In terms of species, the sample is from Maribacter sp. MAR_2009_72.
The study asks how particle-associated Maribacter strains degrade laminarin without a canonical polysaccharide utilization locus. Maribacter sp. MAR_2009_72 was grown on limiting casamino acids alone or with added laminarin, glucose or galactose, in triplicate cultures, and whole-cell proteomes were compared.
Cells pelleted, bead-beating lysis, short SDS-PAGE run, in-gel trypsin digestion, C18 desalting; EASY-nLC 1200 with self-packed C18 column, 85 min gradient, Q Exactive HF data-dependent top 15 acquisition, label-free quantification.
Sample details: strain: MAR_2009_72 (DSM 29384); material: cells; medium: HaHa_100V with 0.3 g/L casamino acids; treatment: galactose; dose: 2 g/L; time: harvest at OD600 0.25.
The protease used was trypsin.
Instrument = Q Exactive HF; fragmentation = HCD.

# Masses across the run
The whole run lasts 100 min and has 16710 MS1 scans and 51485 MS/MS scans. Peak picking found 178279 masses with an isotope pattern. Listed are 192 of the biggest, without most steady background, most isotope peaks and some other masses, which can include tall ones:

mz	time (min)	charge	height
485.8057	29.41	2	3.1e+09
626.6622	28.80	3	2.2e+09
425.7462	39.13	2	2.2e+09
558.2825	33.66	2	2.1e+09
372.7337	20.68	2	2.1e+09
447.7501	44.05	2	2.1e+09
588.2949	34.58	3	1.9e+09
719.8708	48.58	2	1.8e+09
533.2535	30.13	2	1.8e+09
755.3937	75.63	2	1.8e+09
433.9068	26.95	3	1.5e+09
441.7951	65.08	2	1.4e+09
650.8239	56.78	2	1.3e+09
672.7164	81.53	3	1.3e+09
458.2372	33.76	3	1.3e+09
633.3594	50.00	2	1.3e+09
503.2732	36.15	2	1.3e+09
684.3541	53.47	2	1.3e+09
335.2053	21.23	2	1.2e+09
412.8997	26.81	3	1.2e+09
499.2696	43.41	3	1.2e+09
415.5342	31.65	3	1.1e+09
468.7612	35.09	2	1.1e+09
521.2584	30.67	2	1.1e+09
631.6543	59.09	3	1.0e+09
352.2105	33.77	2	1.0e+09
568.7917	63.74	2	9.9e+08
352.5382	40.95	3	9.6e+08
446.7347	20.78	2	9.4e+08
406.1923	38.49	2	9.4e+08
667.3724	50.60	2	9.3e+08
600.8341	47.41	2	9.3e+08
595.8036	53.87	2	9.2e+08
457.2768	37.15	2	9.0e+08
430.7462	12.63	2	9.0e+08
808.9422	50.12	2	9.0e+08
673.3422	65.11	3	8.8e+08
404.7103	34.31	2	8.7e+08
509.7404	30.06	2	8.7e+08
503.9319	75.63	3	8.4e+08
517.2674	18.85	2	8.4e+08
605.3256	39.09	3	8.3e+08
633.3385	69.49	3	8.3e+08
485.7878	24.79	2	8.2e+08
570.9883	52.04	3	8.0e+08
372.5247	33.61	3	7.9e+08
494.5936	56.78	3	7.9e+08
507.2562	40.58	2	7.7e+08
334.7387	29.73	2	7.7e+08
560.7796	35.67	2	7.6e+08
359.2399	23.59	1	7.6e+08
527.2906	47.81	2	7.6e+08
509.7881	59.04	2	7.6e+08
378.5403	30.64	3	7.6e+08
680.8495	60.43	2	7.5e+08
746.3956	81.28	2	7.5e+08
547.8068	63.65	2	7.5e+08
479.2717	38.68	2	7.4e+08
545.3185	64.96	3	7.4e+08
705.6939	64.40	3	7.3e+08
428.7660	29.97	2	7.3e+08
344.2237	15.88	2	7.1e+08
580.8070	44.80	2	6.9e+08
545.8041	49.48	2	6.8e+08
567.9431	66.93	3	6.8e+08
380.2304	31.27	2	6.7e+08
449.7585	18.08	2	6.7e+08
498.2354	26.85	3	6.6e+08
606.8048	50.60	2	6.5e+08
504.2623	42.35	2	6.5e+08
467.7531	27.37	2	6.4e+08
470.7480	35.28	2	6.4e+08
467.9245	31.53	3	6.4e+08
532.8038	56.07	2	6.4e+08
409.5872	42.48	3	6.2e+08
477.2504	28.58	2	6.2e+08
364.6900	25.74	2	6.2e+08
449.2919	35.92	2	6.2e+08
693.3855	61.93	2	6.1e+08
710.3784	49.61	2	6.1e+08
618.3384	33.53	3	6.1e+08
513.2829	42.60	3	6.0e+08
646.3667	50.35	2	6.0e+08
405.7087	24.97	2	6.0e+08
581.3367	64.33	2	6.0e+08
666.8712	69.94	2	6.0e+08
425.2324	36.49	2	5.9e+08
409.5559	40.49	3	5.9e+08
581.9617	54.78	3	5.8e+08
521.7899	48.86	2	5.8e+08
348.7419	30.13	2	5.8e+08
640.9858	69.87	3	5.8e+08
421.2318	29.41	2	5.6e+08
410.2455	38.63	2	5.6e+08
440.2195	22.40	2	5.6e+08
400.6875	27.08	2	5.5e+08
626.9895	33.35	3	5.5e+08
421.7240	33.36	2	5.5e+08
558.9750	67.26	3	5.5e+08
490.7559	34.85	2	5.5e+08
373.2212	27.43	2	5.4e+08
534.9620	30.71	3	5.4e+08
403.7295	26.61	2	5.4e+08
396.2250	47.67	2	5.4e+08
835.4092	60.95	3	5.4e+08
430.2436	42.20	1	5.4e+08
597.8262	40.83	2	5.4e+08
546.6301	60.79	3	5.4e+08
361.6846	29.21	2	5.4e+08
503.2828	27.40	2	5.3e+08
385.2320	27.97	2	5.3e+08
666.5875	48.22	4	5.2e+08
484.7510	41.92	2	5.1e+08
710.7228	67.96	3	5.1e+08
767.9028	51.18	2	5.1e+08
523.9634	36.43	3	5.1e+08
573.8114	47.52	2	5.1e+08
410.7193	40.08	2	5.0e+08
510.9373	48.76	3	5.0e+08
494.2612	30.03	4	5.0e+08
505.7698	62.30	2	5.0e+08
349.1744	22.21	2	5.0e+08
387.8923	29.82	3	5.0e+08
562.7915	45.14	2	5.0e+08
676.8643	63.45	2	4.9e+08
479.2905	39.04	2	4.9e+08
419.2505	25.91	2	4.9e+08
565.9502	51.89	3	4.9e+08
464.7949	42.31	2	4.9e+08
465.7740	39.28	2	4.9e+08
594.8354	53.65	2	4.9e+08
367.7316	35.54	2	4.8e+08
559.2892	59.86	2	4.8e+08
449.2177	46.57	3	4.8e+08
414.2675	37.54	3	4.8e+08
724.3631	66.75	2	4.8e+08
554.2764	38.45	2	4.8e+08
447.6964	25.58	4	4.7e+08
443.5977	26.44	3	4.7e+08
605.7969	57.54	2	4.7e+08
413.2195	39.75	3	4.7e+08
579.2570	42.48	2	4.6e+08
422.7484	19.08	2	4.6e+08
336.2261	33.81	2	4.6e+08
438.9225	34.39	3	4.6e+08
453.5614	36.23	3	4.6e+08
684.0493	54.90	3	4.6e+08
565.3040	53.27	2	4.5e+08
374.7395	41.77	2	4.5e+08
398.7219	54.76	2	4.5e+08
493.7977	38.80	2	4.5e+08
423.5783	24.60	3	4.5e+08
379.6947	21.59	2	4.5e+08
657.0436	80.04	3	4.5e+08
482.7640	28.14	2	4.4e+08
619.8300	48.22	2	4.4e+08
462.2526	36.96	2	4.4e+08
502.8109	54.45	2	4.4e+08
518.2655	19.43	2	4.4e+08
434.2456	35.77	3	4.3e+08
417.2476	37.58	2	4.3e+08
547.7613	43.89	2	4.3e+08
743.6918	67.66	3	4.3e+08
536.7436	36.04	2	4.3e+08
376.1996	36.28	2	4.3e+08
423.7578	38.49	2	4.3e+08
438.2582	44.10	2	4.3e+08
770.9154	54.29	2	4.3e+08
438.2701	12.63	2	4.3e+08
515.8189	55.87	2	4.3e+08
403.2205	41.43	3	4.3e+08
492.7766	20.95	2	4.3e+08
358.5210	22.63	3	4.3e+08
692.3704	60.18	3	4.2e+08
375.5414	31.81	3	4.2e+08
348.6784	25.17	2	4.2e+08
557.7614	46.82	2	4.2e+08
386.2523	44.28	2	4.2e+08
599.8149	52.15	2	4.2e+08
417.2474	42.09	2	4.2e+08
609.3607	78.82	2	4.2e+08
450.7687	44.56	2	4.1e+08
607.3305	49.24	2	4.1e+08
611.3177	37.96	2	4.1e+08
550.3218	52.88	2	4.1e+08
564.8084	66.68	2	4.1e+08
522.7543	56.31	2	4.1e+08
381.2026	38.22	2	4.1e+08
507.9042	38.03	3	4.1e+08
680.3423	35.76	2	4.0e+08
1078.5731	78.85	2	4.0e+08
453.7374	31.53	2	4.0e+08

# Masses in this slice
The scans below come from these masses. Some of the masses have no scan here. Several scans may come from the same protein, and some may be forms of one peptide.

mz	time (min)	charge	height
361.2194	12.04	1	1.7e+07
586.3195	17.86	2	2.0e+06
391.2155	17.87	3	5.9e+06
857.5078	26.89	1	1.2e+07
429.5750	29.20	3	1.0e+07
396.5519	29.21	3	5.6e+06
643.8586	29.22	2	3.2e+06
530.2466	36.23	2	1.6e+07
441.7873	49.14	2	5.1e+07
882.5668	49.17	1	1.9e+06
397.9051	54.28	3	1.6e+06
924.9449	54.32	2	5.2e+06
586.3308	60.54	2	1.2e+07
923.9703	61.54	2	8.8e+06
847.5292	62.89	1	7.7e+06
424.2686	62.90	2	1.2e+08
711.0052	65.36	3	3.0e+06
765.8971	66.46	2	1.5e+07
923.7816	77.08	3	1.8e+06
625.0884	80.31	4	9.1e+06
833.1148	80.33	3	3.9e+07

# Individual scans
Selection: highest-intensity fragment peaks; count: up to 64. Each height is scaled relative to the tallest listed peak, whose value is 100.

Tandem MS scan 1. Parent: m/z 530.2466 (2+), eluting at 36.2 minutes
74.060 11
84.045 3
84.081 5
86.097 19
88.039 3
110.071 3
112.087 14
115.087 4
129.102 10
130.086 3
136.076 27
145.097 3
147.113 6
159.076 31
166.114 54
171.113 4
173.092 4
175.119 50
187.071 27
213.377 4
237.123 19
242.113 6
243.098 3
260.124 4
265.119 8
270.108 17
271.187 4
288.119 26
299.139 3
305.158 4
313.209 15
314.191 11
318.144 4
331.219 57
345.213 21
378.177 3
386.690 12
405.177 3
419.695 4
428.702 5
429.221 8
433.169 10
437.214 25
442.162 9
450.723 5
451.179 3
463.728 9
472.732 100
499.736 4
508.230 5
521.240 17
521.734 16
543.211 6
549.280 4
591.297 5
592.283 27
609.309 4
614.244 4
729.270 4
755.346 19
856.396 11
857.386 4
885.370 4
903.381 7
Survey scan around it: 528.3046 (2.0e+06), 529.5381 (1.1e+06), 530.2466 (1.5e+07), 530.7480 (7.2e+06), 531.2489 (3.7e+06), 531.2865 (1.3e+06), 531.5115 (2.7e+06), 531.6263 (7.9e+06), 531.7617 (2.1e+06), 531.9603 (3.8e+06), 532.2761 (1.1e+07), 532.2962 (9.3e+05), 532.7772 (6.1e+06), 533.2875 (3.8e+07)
Proposed peptides:
#1 DATYYDRR (prob. 99%)
Annotation: 74.060 is imm. T; 88.039 is a1; 112.087 is imm. R-NH3; 136.076 is imm. Y; 145.097 is internal AT-CO; 159.076 is a2; 173.092 is internal AT; 175.119 is y1; 187.071 is b2; 237.123 is internal TY-CO; 260.124 is a3; 265.119 is internal TY; 270.108 is b3-H2O; 288.119 is b3; 305.158 is y4²⁺; 313.209 is y2-H2O; 314.191 is y2-NH3; 331.219 is y2; 378.177 is y5-NH3²⁺; 386.690 is y5²⁺; 428.702 is y6-NH3²⁺; 429.221 is y3-NH3; 433.169 is b4-H2O; 437.214 is y6²⁺; 442.162 is internal YYD; 451.179 is b4; 463.728 is y7-H2O²⁺; 472.732 is y7²⁺; 521.240 is precursor-H2O²⁺; 521.734 is precursor-NH3²⁺; 543.211 is internal TYYD; 591.297 is y4-H2O; 592.283 is y4-NH3; 609.309 is y4; 614.244 is b5; 729.270 is b6; 755.346 is y5-NH3; 856.396 is y6-NH3; 885.370 is b7

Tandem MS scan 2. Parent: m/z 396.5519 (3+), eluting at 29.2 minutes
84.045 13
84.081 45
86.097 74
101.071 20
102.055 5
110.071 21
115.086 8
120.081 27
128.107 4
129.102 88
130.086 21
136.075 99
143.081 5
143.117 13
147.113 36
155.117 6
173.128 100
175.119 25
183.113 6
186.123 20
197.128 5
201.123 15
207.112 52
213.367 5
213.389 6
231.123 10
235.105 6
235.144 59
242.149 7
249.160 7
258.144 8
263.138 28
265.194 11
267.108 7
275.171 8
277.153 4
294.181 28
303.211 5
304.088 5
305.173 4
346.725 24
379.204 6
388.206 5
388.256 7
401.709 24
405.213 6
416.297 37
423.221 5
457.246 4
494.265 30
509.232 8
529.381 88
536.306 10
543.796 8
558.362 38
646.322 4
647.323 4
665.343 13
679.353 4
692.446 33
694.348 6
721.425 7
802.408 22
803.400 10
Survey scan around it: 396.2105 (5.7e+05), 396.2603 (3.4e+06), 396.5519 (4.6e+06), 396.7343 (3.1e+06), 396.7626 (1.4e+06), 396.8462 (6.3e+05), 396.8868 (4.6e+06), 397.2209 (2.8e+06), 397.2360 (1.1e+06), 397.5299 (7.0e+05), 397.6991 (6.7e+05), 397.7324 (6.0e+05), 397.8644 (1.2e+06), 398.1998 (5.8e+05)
Proposed peptides:
#1 TVGKHEIEFK (prob. 99%)
From: Lysine--tRNA ligase (lysS, A0ABY0TZG1, Maribacter dokdonensis)
Annotation: 84.045 is imm. E-H2O; 84.081 is imm. K-NH3; 86.097 is imm. L/I; 102.055 is imm. E; 110.071 is imm. H; 120.081 is imm. F; 129.102 is y1-H2O; 130.086 is y1-NH3; 147.113 is y1; 173.128 is a2; 183.113 is b2-H2O; 201.123 is b2; 258.144 is b3; 277.153 is y2-NH3; 294.181 is y2; 401.709 is y6²⁺; 405.213 is y3-H2O; 423.221 is y3; 457.246 is y7-NH3²⁺; 494.265 is y8²⁺; 509.232 is internal HEIE; 536.306 is y4; 543.796 is y9²⁺; 665.343 is y5; 802.408 is y6

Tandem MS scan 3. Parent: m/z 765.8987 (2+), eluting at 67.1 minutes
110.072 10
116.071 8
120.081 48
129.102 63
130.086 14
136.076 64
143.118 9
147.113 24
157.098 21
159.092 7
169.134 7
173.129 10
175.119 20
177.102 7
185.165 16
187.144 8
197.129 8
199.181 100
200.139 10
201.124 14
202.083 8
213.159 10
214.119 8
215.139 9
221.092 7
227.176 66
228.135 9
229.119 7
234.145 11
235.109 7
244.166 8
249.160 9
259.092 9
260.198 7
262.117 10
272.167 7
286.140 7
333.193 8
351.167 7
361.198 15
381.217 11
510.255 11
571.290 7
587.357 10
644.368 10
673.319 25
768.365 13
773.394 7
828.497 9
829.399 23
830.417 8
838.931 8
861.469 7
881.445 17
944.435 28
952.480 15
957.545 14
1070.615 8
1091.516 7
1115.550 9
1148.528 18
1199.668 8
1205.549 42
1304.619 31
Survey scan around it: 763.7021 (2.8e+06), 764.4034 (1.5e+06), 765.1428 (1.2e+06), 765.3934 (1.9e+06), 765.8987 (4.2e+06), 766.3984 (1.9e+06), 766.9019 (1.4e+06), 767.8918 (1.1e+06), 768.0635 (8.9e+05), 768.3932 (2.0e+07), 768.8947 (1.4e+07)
Proposed peptides:
#1 LIVGGFDGVYEFSK (prob. 99%)
From: Lysine--tRNA ligase (lysS, A0ABY0TZG1, Maribacter dokdonensis)
Annotation: 120.081 is imm. F; 129.102 is y1-H2O; 130.086 is y1-NH3; 136.076 is imm. Y; 147.113 is y1; 157.098 is internal VG; 185.165 is internal IV-CO; 199.181 is a2; 213.159 is internal IV; 214.119 is internal VGG; 227.176 is b2; 234.145 is y2; 235.109 is internal FS; 262.117 is internal GGF; 381.217 is y3; 510.255 is y4; 587.357 is b6; 673.319 is y5; 944.435 is y8; 1091.516 is y9; 1148.528 is y10; 1205.549 is y11; 1304.619 is y12

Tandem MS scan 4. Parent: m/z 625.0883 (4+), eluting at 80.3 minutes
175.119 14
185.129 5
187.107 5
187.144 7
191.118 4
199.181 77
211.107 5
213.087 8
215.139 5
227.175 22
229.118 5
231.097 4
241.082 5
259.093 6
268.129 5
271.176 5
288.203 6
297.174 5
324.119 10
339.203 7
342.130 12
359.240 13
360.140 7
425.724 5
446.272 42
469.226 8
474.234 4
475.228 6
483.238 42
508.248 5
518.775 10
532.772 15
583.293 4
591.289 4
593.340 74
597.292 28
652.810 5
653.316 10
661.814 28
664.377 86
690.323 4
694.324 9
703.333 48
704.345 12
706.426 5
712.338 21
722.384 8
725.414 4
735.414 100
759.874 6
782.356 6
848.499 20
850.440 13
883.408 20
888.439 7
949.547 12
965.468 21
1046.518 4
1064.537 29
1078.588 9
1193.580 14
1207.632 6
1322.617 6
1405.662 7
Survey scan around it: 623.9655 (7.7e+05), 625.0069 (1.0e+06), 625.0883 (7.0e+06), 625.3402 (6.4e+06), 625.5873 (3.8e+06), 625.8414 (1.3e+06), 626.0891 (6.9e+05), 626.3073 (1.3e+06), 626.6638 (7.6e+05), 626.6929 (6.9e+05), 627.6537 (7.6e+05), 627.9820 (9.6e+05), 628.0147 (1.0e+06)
Proposed peptides:
#1 LIPTATHTLQDVEETLAAFSAIR (prob. 99%)
Annotation: 175.119 is y1; 185.129 is internal LA; 187.144 is internal TL-CO; 199.181 is a2; 211.107 is internal VE-H2O; 213.087 is internal ET-H2O; 215.139 is internal TL; 227.175 is b2; 229.118 is internal VE; 231.097 is internal ET; 241.082 is internal EE-H2O; 259.093 is internal EE; 271.176 is y2-NH3; 288.203 is y2; 297.174 is y5²⁺; 342.130 is internal EET-H2O; 359.240 is y3; 360.140 is internal EET; 446.272 is y4; 508.248 is internal PTATH; 593.340 is y5; 664.377 is y6; 735.414 is y7; 848.499 is y8; 949.547 is y9; 1078.588 is y10; 1207.632 is y11

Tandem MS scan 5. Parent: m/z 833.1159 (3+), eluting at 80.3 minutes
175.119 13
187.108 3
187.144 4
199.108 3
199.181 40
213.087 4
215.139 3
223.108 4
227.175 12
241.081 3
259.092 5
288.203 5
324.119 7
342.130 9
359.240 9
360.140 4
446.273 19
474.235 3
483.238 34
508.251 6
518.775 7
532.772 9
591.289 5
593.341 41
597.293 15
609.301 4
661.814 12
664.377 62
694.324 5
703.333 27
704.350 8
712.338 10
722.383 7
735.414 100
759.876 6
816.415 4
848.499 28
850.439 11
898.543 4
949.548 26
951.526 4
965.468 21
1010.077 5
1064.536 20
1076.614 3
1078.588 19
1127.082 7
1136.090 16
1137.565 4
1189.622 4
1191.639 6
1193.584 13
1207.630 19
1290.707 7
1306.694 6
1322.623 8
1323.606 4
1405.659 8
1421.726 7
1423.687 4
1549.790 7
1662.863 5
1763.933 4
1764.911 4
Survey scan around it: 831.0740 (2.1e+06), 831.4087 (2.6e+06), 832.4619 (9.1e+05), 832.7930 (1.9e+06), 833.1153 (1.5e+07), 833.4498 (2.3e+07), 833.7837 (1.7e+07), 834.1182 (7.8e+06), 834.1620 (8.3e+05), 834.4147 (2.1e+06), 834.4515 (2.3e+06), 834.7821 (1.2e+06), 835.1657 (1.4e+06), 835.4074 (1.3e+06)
Same neutral mass as scan 4, at another charge and at about the same time. Recurring here: that scan's y4, y5, y6, y7, y8, y9, y10 and y11.
Proposed peptides:
#1 LIPTATHTLQDVEETLAAFSAIR (prob. 99%)
Annotation: 175.119 is y1; 187.144 is internal TL-CO; 199.108 is internal PT; 199.181 is a2; 215.139 is internal TL; 227.175 is b2; 241.081 is internal EE-H2O; 259.092 is internal EE; 288.203 is y2; 342.130 is internal EET-H2O; 359.240 is y3; 360.140 is internal EET; 446.273 is y4; 508.251 is internal PTATH; 593.341 is y5; 609.301 is internal PTATHT; 664.377 is y6; 735.414 is y7; 816.415 is b15-H2O²⁺; 848.499 is y8; 949.548 is y9; 1076.614 is b10; 1078.588 is y10; 1127.082 is y21-H2O²⁺; 1136.090 is y21²⁺; 1189.622 is y11-H2O; 1191.639 is b11; 1207.630 is y11; 1290.707 is b12; 1306.694 is y12; 1421.726 is y13; 1549.790 is y14; 1662.863 is y15; 1763.933 is y16

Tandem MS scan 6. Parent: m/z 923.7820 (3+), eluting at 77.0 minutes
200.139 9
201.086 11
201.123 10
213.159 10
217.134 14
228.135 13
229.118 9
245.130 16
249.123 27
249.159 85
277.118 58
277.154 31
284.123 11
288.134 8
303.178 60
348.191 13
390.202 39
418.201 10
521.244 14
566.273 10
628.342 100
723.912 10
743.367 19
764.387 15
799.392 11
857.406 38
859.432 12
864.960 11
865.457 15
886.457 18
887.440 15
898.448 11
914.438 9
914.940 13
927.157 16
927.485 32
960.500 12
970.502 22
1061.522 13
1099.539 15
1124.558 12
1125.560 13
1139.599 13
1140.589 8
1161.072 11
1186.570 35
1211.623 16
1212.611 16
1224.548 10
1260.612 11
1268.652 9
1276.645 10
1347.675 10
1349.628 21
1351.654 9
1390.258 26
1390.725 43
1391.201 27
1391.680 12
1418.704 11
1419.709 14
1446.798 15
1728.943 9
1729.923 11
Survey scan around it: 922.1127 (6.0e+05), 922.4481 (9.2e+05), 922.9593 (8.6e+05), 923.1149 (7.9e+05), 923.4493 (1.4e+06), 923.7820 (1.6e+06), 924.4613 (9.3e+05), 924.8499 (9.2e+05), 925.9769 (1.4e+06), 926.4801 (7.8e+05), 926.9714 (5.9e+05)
Proposed peptides:
#1 FELMVN(deam)GKELANAYSELNDPIDQR isolated at M+2 (prob. 70%)
#2 FELMVNGKELAN(deam)AYSELNDPIDQR isolated at M+2 (prob. 20%)
From: Lysine--tRNA ligase (lysS, A0ABY0TZG1, Maribacter dokdonensis)
Annotation, taking the likeliest candidate: 249.123 is a2; 277.118 is b2; 303.178 is y2; 390.202 is b3; 418.201 is y3; 521.244 is b4; 628.342 is y5; 743.367 is y6; 857.406 is y7; 970.502 is y8; 1099.539 is y9; 1186.570 is y10; 1347.675 is b12; 1349.628 is y11; 1418.704 is b13; 1419.709 is b13 13C

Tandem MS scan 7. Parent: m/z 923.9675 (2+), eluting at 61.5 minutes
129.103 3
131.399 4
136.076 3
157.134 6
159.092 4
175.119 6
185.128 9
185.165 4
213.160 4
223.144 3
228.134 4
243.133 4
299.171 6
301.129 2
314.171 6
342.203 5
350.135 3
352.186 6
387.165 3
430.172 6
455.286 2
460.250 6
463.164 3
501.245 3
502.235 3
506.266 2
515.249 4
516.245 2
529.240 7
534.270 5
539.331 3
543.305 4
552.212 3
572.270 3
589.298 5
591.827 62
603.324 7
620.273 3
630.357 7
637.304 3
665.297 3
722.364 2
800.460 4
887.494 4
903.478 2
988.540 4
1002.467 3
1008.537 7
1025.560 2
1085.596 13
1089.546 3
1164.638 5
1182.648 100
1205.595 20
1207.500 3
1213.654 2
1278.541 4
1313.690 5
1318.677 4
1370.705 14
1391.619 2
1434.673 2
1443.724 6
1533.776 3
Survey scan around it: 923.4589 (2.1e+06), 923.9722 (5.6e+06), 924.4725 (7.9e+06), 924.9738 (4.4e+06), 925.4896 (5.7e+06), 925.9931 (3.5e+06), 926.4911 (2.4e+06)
Proposed peptides:
#1 ALEYGMPPTSGIGIGIDR (prob. 90%)
From: Lysine--tRNA ligase (lysS, A0ABY0TZG1, Maribacter dokdonensis)
Annotation: 136.076 is imm. Y; 157.134 is a2; 175.119 is y1; 185.128 is b2; 228.134 is internal GIG; 243.133 is internal LE; 314.171 is b3; 350.135 is internal EYG; 460.250 is y4; 516.245 is b5-H2O; 543.305 is y11²⁺; 591.827 is y12²⁺; 630.357 is y6; 637.304 is a6; 665.297 is b6; 800.460 is y8; 887.494 is y9; 988.540 is y10; 1085.596 is y11; 1164.638 is y12-H2O; 1182.648 is y12; 1313.690 is y13; 1370.705 is y14; 1533.776 is y15

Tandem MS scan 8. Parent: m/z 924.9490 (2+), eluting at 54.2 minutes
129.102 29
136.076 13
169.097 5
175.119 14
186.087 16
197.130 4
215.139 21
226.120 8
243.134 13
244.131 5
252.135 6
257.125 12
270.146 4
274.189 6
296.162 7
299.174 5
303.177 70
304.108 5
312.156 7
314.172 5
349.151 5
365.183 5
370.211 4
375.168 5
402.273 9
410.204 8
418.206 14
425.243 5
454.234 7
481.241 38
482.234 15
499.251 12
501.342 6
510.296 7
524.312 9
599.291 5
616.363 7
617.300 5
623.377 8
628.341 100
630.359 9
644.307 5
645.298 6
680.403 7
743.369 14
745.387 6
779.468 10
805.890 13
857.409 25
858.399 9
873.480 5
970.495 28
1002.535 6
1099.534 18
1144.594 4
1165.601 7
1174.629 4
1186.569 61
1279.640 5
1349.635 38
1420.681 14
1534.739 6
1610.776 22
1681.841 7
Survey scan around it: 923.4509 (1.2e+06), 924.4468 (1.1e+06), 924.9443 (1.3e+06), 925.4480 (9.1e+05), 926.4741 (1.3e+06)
Proposed peptides:
#1 ELANAYSELNDPIDQR isolated at M+1 (prob. 99%)
From: Lysine--tRNA ligase (lysS, A0ABY0TZG1, Maribacter dokdonensis)
Annotation: 136.076 is imm. Y; 175.119 is y1; 186.087 is internal AN; 215.139 is a2; 243.134 is b2; 257.125 is internal ANA; 296.162 is b3-H2O; 299.174 is internal LAN; 303.177 is y2; 314.172 is b3; 349.151 is internal NAY; 370.211 is internal LANA; 410.204 is b4-H2O; 418.206 is y3; 481.241 is b5-H2O; 499.251 is b5; 628.341 is y5; 644.307 is b6-H2O; 743.369 is y6; 857.409 is y7; 970.495 is y8; 1099.534 is y9; 1186.569 is y10; 1349.635 is y11; 1420.681 is y12

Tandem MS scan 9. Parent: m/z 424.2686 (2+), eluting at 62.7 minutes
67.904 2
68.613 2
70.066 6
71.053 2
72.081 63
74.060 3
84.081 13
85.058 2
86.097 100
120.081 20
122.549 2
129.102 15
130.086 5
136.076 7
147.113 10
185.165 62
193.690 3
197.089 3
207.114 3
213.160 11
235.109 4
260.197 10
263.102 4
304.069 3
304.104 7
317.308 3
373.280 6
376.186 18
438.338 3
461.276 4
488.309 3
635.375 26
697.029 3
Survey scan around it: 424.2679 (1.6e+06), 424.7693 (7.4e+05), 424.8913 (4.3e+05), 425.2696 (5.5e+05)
Proposed peptides:
#1 VIFDILK (prob. 98%)
From: Lysine--tRNA ligase (lysS, A0ABY0TZG1, Maribacter dokdonensis)
Annotation: 72.081 is imm. V; 84.081 is imm. K-NH3; 86.097 is imm. L/I; 120.081 is imm. F; 129.102 is y1-H2O; 130.086 is y1-NH3; 147.113 is y1; 185.165 is a2; 213.160 is b2; 235.109 is internal FD-CO; 260.197 is y2; 263.102 is internal FD; 373.280 is y3; 376.186 is internal IFD; 488.309 is y4; 635.375 is y5

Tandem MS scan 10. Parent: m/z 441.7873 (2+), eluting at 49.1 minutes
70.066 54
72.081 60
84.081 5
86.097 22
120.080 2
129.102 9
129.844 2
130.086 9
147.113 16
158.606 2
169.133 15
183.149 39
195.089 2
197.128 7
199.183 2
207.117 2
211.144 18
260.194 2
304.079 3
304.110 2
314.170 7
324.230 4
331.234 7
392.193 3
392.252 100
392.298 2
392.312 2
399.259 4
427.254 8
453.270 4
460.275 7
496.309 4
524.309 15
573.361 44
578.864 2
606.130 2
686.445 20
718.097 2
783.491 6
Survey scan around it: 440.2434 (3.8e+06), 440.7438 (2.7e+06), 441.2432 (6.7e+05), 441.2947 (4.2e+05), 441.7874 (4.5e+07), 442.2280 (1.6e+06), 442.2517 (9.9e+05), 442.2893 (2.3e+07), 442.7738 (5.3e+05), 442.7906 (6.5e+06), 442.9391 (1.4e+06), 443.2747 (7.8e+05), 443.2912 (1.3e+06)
Proposed peptides:
#1 VPILEAIK (prob. 99%)
From: Lysine--tRNA ligase (lysS, A0ABY0TZG1, Maribacter dokdonensis)
Annotation: 70.066 is imm. P; 72.081 is imm. V; 84.081 is imm. K-NH3; 86.097 is imm. L/I; 129.102 is y1-H2O; 130.086 is y1-NH3; 147.113 is y1; 169.133 is a2; 183.149 is internal PI-CO; 197.128 is b2; 211.144 is internal PI; 260.194 is y2; 314.170 is internal LEA; 324.230 is internal PIL; 331.234 is y3; 392.252 is y7²⁺; 427.254 is internal ILEA; 453.270 is internal PILE; 460.275 is y4; 524.309 is internal PILEA; 573.361 is y5; 686.445 is y6; 783.491 is y7

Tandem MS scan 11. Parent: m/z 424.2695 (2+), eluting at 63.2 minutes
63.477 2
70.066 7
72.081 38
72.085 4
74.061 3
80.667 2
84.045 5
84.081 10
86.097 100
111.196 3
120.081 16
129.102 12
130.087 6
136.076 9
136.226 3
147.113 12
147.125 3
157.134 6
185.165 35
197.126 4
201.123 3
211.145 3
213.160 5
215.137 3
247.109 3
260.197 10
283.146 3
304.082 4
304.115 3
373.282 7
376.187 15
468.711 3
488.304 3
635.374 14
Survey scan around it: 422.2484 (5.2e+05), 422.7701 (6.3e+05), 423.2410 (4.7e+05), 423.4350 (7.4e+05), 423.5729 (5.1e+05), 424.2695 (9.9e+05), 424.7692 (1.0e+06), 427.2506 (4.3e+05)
Same precursor as scan 9. Shared peaks include scan 9's b2, y1, y2, y3, y4 and y5.
Proposed peptides:
#1 VIFDILK (prob. 99%)
From: Lysine--tRNA ligase (lysS, A0ABY0TZG1, Maribacter dokdonensis)
Annotation: 72.081 is imm. V; 84.081 is imm. K-NH3; 86.097 is imm. L/I; 120.081 is imm. F; 129.102 is y1-H2O; 130.087 is y1-NH3; 147.113 is y1; 185.165 is a2; 213.160 is b2; 260.197 is y2; 373.282 is y3; 376.187 is internal IFD; 488.304 is y4; 635.374 is y5

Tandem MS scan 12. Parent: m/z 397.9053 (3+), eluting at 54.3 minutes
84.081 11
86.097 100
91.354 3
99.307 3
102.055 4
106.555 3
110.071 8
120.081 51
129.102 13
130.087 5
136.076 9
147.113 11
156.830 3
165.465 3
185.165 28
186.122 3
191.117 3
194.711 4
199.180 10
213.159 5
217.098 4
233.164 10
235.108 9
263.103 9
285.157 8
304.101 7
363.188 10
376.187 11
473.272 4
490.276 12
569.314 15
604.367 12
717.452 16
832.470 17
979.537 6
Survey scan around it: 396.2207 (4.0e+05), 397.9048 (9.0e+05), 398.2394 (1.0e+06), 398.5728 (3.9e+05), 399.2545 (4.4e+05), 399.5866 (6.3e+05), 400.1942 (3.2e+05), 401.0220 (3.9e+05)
Relative to scan 11, the neutral mass is about 344.17 Da heavier. The peaks in common include scan 11's b2 and y1. Shifted by that mass: that scan's y2 to 604.367 (y5 here), y3 to 717.452 (y6 here), y4 to 832.470 (y7 here), y5 to 979.537 (y8 here).
Proposed peptides:
#1 VIFDILKSEK (prob. 99%)
From: Lysine--tRNA ligase (lysS, A0ABY0TZG1, Maribacter dokdonensis)
Annotation: 84.081 is imm. K-NH3; 86.097 is imm. L/I; 102.055 is imm. E; 120.081 is imm. F; 129.102 is y1-H2O; 130.087 is y1-NH3; 147.113 is y1; 185.165 is a2; 213.159 is b2; 235.108 is internal FD-CO; 263.103 is internal FD; 363.188 is y3; 376.187 is internal IFD; 473.272 is y4-H2O; 490.276 is y8²⁺; 604.367 is y5; 717.452 is y6; 832.470 is y7; 979.537 is y8

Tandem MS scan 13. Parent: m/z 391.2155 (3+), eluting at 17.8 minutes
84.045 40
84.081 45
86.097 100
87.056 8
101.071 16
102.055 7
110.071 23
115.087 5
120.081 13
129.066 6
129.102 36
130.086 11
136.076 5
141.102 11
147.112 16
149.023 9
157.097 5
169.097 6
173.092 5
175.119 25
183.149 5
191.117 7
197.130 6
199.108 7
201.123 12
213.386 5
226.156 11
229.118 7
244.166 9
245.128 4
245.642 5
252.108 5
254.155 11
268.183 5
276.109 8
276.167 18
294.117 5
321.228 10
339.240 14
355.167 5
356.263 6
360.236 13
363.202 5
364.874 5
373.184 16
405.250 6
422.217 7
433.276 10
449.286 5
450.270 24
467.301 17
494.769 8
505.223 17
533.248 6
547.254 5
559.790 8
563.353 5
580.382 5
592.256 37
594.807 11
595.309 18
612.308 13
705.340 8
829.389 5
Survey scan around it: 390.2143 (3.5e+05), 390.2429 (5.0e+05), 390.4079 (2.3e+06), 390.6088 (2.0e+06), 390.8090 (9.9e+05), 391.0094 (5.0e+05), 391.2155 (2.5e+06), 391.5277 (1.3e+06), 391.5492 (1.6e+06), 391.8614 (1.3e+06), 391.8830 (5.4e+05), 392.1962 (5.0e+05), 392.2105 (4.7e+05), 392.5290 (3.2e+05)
Proposed peptides:
#1 KPLQLSDNEK (prob. 99%)
From: Lysine--tRNA ligase (lysS, A0ABY0TZG1, Maribacter dokdonensis)
Annotation: 84.045 is imm. E-H2O; 84.081 is imm. K-NH3; 86.097 is imm. L/I; 87.056 is imm. N; 101.071 is imm. Q; 102.055 is imm. E; 129.102 is y1-H2O; 130.086 is y1-NH3; 147.112 is y1; 226.156 is b2; 321.228 is b3-H2O; 339.240 is b3; 449.286 is b4-H2O; 450.270 is b4-NH3; 467.301 is b4; 505.223 is y4; 563.353 is b5-NH3; 580.382 is b5; 592.256 is y5; 705.340 is y6

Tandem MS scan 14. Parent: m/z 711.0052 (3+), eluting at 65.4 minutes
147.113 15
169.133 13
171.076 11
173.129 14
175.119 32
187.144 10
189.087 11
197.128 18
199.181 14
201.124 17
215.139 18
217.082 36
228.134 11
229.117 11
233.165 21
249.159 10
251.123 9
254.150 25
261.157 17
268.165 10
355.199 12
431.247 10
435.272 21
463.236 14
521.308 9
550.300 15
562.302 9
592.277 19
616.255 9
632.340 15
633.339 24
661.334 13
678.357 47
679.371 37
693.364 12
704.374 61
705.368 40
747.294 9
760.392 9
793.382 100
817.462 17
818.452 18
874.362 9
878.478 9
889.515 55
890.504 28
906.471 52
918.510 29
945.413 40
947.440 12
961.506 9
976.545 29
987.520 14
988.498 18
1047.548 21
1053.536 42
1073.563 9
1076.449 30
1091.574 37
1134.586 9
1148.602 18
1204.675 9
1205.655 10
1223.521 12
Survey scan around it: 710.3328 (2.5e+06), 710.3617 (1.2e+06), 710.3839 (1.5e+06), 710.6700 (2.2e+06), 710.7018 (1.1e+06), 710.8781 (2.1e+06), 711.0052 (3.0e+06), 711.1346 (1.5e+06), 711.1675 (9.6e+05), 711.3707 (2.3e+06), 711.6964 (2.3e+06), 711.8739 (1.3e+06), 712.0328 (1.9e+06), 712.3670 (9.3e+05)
Proposed peptides:
#1 LSEKGDDEAMFIDQDFLR isolated at M+2 (prob. 99%)
From: Lysine--tRNA ligase (lysS, A0ABY0TZG1, Maribacter dokdonensis)
Annotation: 173.129 is a2; 175.119 is y1; 201.124 is b2; 435.272 is y3; 463.236 is internal AMFI; 550.300 is y4; 661.334 is y5-NH3; 678.357 is y5; 793.382 is y6; 906.471 is y7; 945.413 is b9; 1053.536 is y8; 1076.449 is b10; 1223.521 is b11

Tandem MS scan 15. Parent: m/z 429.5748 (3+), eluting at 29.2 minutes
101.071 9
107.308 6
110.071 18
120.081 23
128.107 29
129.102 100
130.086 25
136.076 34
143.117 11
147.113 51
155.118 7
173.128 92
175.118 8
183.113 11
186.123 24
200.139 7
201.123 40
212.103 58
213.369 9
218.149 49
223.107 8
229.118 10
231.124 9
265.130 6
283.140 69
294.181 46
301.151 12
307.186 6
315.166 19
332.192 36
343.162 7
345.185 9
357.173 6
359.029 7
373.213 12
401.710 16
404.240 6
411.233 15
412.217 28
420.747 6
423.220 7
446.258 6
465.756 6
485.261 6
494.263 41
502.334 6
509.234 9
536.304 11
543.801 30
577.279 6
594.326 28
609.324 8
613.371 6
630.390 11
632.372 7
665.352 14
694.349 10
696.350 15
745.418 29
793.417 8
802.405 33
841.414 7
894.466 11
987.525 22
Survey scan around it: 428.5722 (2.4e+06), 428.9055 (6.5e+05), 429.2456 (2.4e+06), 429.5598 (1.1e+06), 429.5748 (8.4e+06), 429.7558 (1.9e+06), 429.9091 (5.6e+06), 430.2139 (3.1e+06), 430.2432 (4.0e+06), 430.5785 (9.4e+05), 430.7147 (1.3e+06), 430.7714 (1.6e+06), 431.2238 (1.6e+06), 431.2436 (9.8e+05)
Relative to scan 2, the neutral mass is about 99.07 Da heavier. The two peak together, so the shorter may have broken off the longer in the ion source. Recurring here: that scan's y2, y3, y4, y5, y6, y6²⁺, y8²⁺ and y9²⁺.
Proposed peptides:
#1 VTVGKHEIEFK (prob. 99%)
From: Lysine--tRNA ligase (lysS, A0ABY0TZG1, Maribacter dokdonensis)
Annotation: 110.071 is imm. H; 120.081 is imm. F; 129.102 is y1-H2O; 130.086 is y1-NH3; 147.113 is y1; 173.128 is a2; 183.113 is b2-H2O; 186.123 is internal GK; 201.123 is b2; 294.181 is y2; 401.710 is y6²⁺; 423.220 is y3; 465.756 is y7²⁺; 485.261 is y8-H2O²⁺; 494.263 is y8²⁺; 509.234 is internal HEIE; 536.304 is y4; 543.801 is y9²⁺; 594.326 is y10²⁺; 665.352 is y5; 802.405 is y6; 987.525 is y8

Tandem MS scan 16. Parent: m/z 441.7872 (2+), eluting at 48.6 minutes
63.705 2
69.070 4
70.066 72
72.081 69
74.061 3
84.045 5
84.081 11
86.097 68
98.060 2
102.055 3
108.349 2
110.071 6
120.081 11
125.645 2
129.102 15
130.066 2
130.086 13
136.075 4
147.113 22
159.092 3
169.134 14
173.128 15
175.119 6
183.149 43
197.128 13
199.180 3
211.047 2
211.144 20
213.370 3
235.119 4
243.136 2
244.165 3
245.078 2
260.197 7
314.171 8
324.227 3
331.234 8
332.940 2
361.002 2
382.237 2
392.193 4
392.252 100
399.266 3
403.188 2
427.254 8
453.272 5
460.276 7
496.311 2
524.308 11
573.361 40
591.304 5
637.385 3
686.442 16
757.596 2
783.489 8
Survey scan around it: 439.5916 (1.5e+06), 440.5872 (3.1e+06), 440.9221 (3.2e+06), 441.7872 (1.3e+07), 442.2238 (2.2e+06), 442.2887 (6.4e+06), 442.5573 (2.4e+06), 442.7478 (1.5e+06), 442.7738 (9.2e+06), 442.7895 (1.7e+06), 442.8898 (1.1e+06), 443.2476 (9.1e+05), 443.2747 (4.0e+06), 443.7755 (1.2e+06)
The same precursor as scan 10. Shared peaks include scan 10's b2, y1, y2, y3, y4, y5, y6 and y7²⁺.
Proposed peptides:
#1 VPILEAIK (prob. 99%)
From: Lysine--tRNA ligase (lysS, A0ABY0TZG1, Maribacter dokdonensis)
Annotation: 70.066 is imm. P; 72.081 is imm. V; 84.045 is imm. E-H2O; 84.081 is imm. K-NH3; 86.097 is imm. L/I; 102.055 is imm. E; 129.102 is y1-H2O; 130.086 is y1-NH3; 147.113 is y1; 169.134 is a2; 183.149 is internal PI-CO; 197.128 is b2; 211.144 is internal PI; 243.136 is internal LE; 260.197 is y2; 314.171 is internal LEA; 324.227 is internal PIL; 331.234 is y3; 392.252 is y7²⁺; 427.254 is internal ILEA; 453.272 is internal PILE; 460.276 is y4; 524.308 is internal PILEA; 573.361 is y5; 686.442 is y6

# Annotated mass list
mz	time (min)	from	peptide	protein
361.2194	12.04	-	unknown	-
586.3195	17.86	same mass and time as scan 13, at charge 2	KPLQLSDNEK	lysS
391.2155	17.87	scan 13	KPLQLSDNEK	lysS
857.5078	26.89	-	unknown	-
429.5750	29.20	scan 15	VTVGKHEIEFK	lysS
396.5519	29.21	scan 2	TVGKHEIEFK	lysS
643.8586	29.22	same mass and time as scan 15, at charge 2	VTVGKHEIEFK	lysS
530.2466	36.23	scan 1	DATYYDRR	-
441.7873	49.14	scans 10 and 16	VPILEAIK	lysS
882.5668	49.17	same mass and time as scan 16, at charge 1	VPILEAIK	lysS
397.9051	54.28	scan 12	VIFDILKSEK	lysS
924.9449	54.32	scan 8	ELANAYSELNDPIDQR isolated at M+1	lysS
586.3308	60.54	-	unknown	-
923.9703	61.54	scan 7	ALEYGMPPTSGIGIGIDR	lysS
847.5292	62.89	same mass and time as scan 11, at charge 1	VIFDILK	lysS
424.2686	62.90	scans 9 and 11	VIFDILK	lysS
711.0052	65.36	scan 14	LSEKGDDEAMFIDQDFLR isolated at M+2	lysS
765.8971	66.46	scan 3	LIVGGFDGVYEFSK	lysS
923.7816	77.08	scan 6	FELMVN(deam)GKELANAYSELNDPIDQR isolated at M+2 (uncertain)	lysS
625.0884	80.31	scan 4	LIPTATHTLQDVEETLAAFSAIR	-
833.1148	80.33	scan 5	LIPTATHTLQDVEETLAAFSAIR	-

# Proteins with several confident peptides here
- Scans 2, 3, 6, 7, 8, 9, 10, 11, 12, 13, 14, 15 and 16: 11 peptides of Lysine--tRNA ligase (lysS, A0ABY0TZG1, Maribacter dokdonensis). These scans cover residues 241-254, 305-315, 321-328, 406-429, 438-473 and 498-517 of its 563 residues.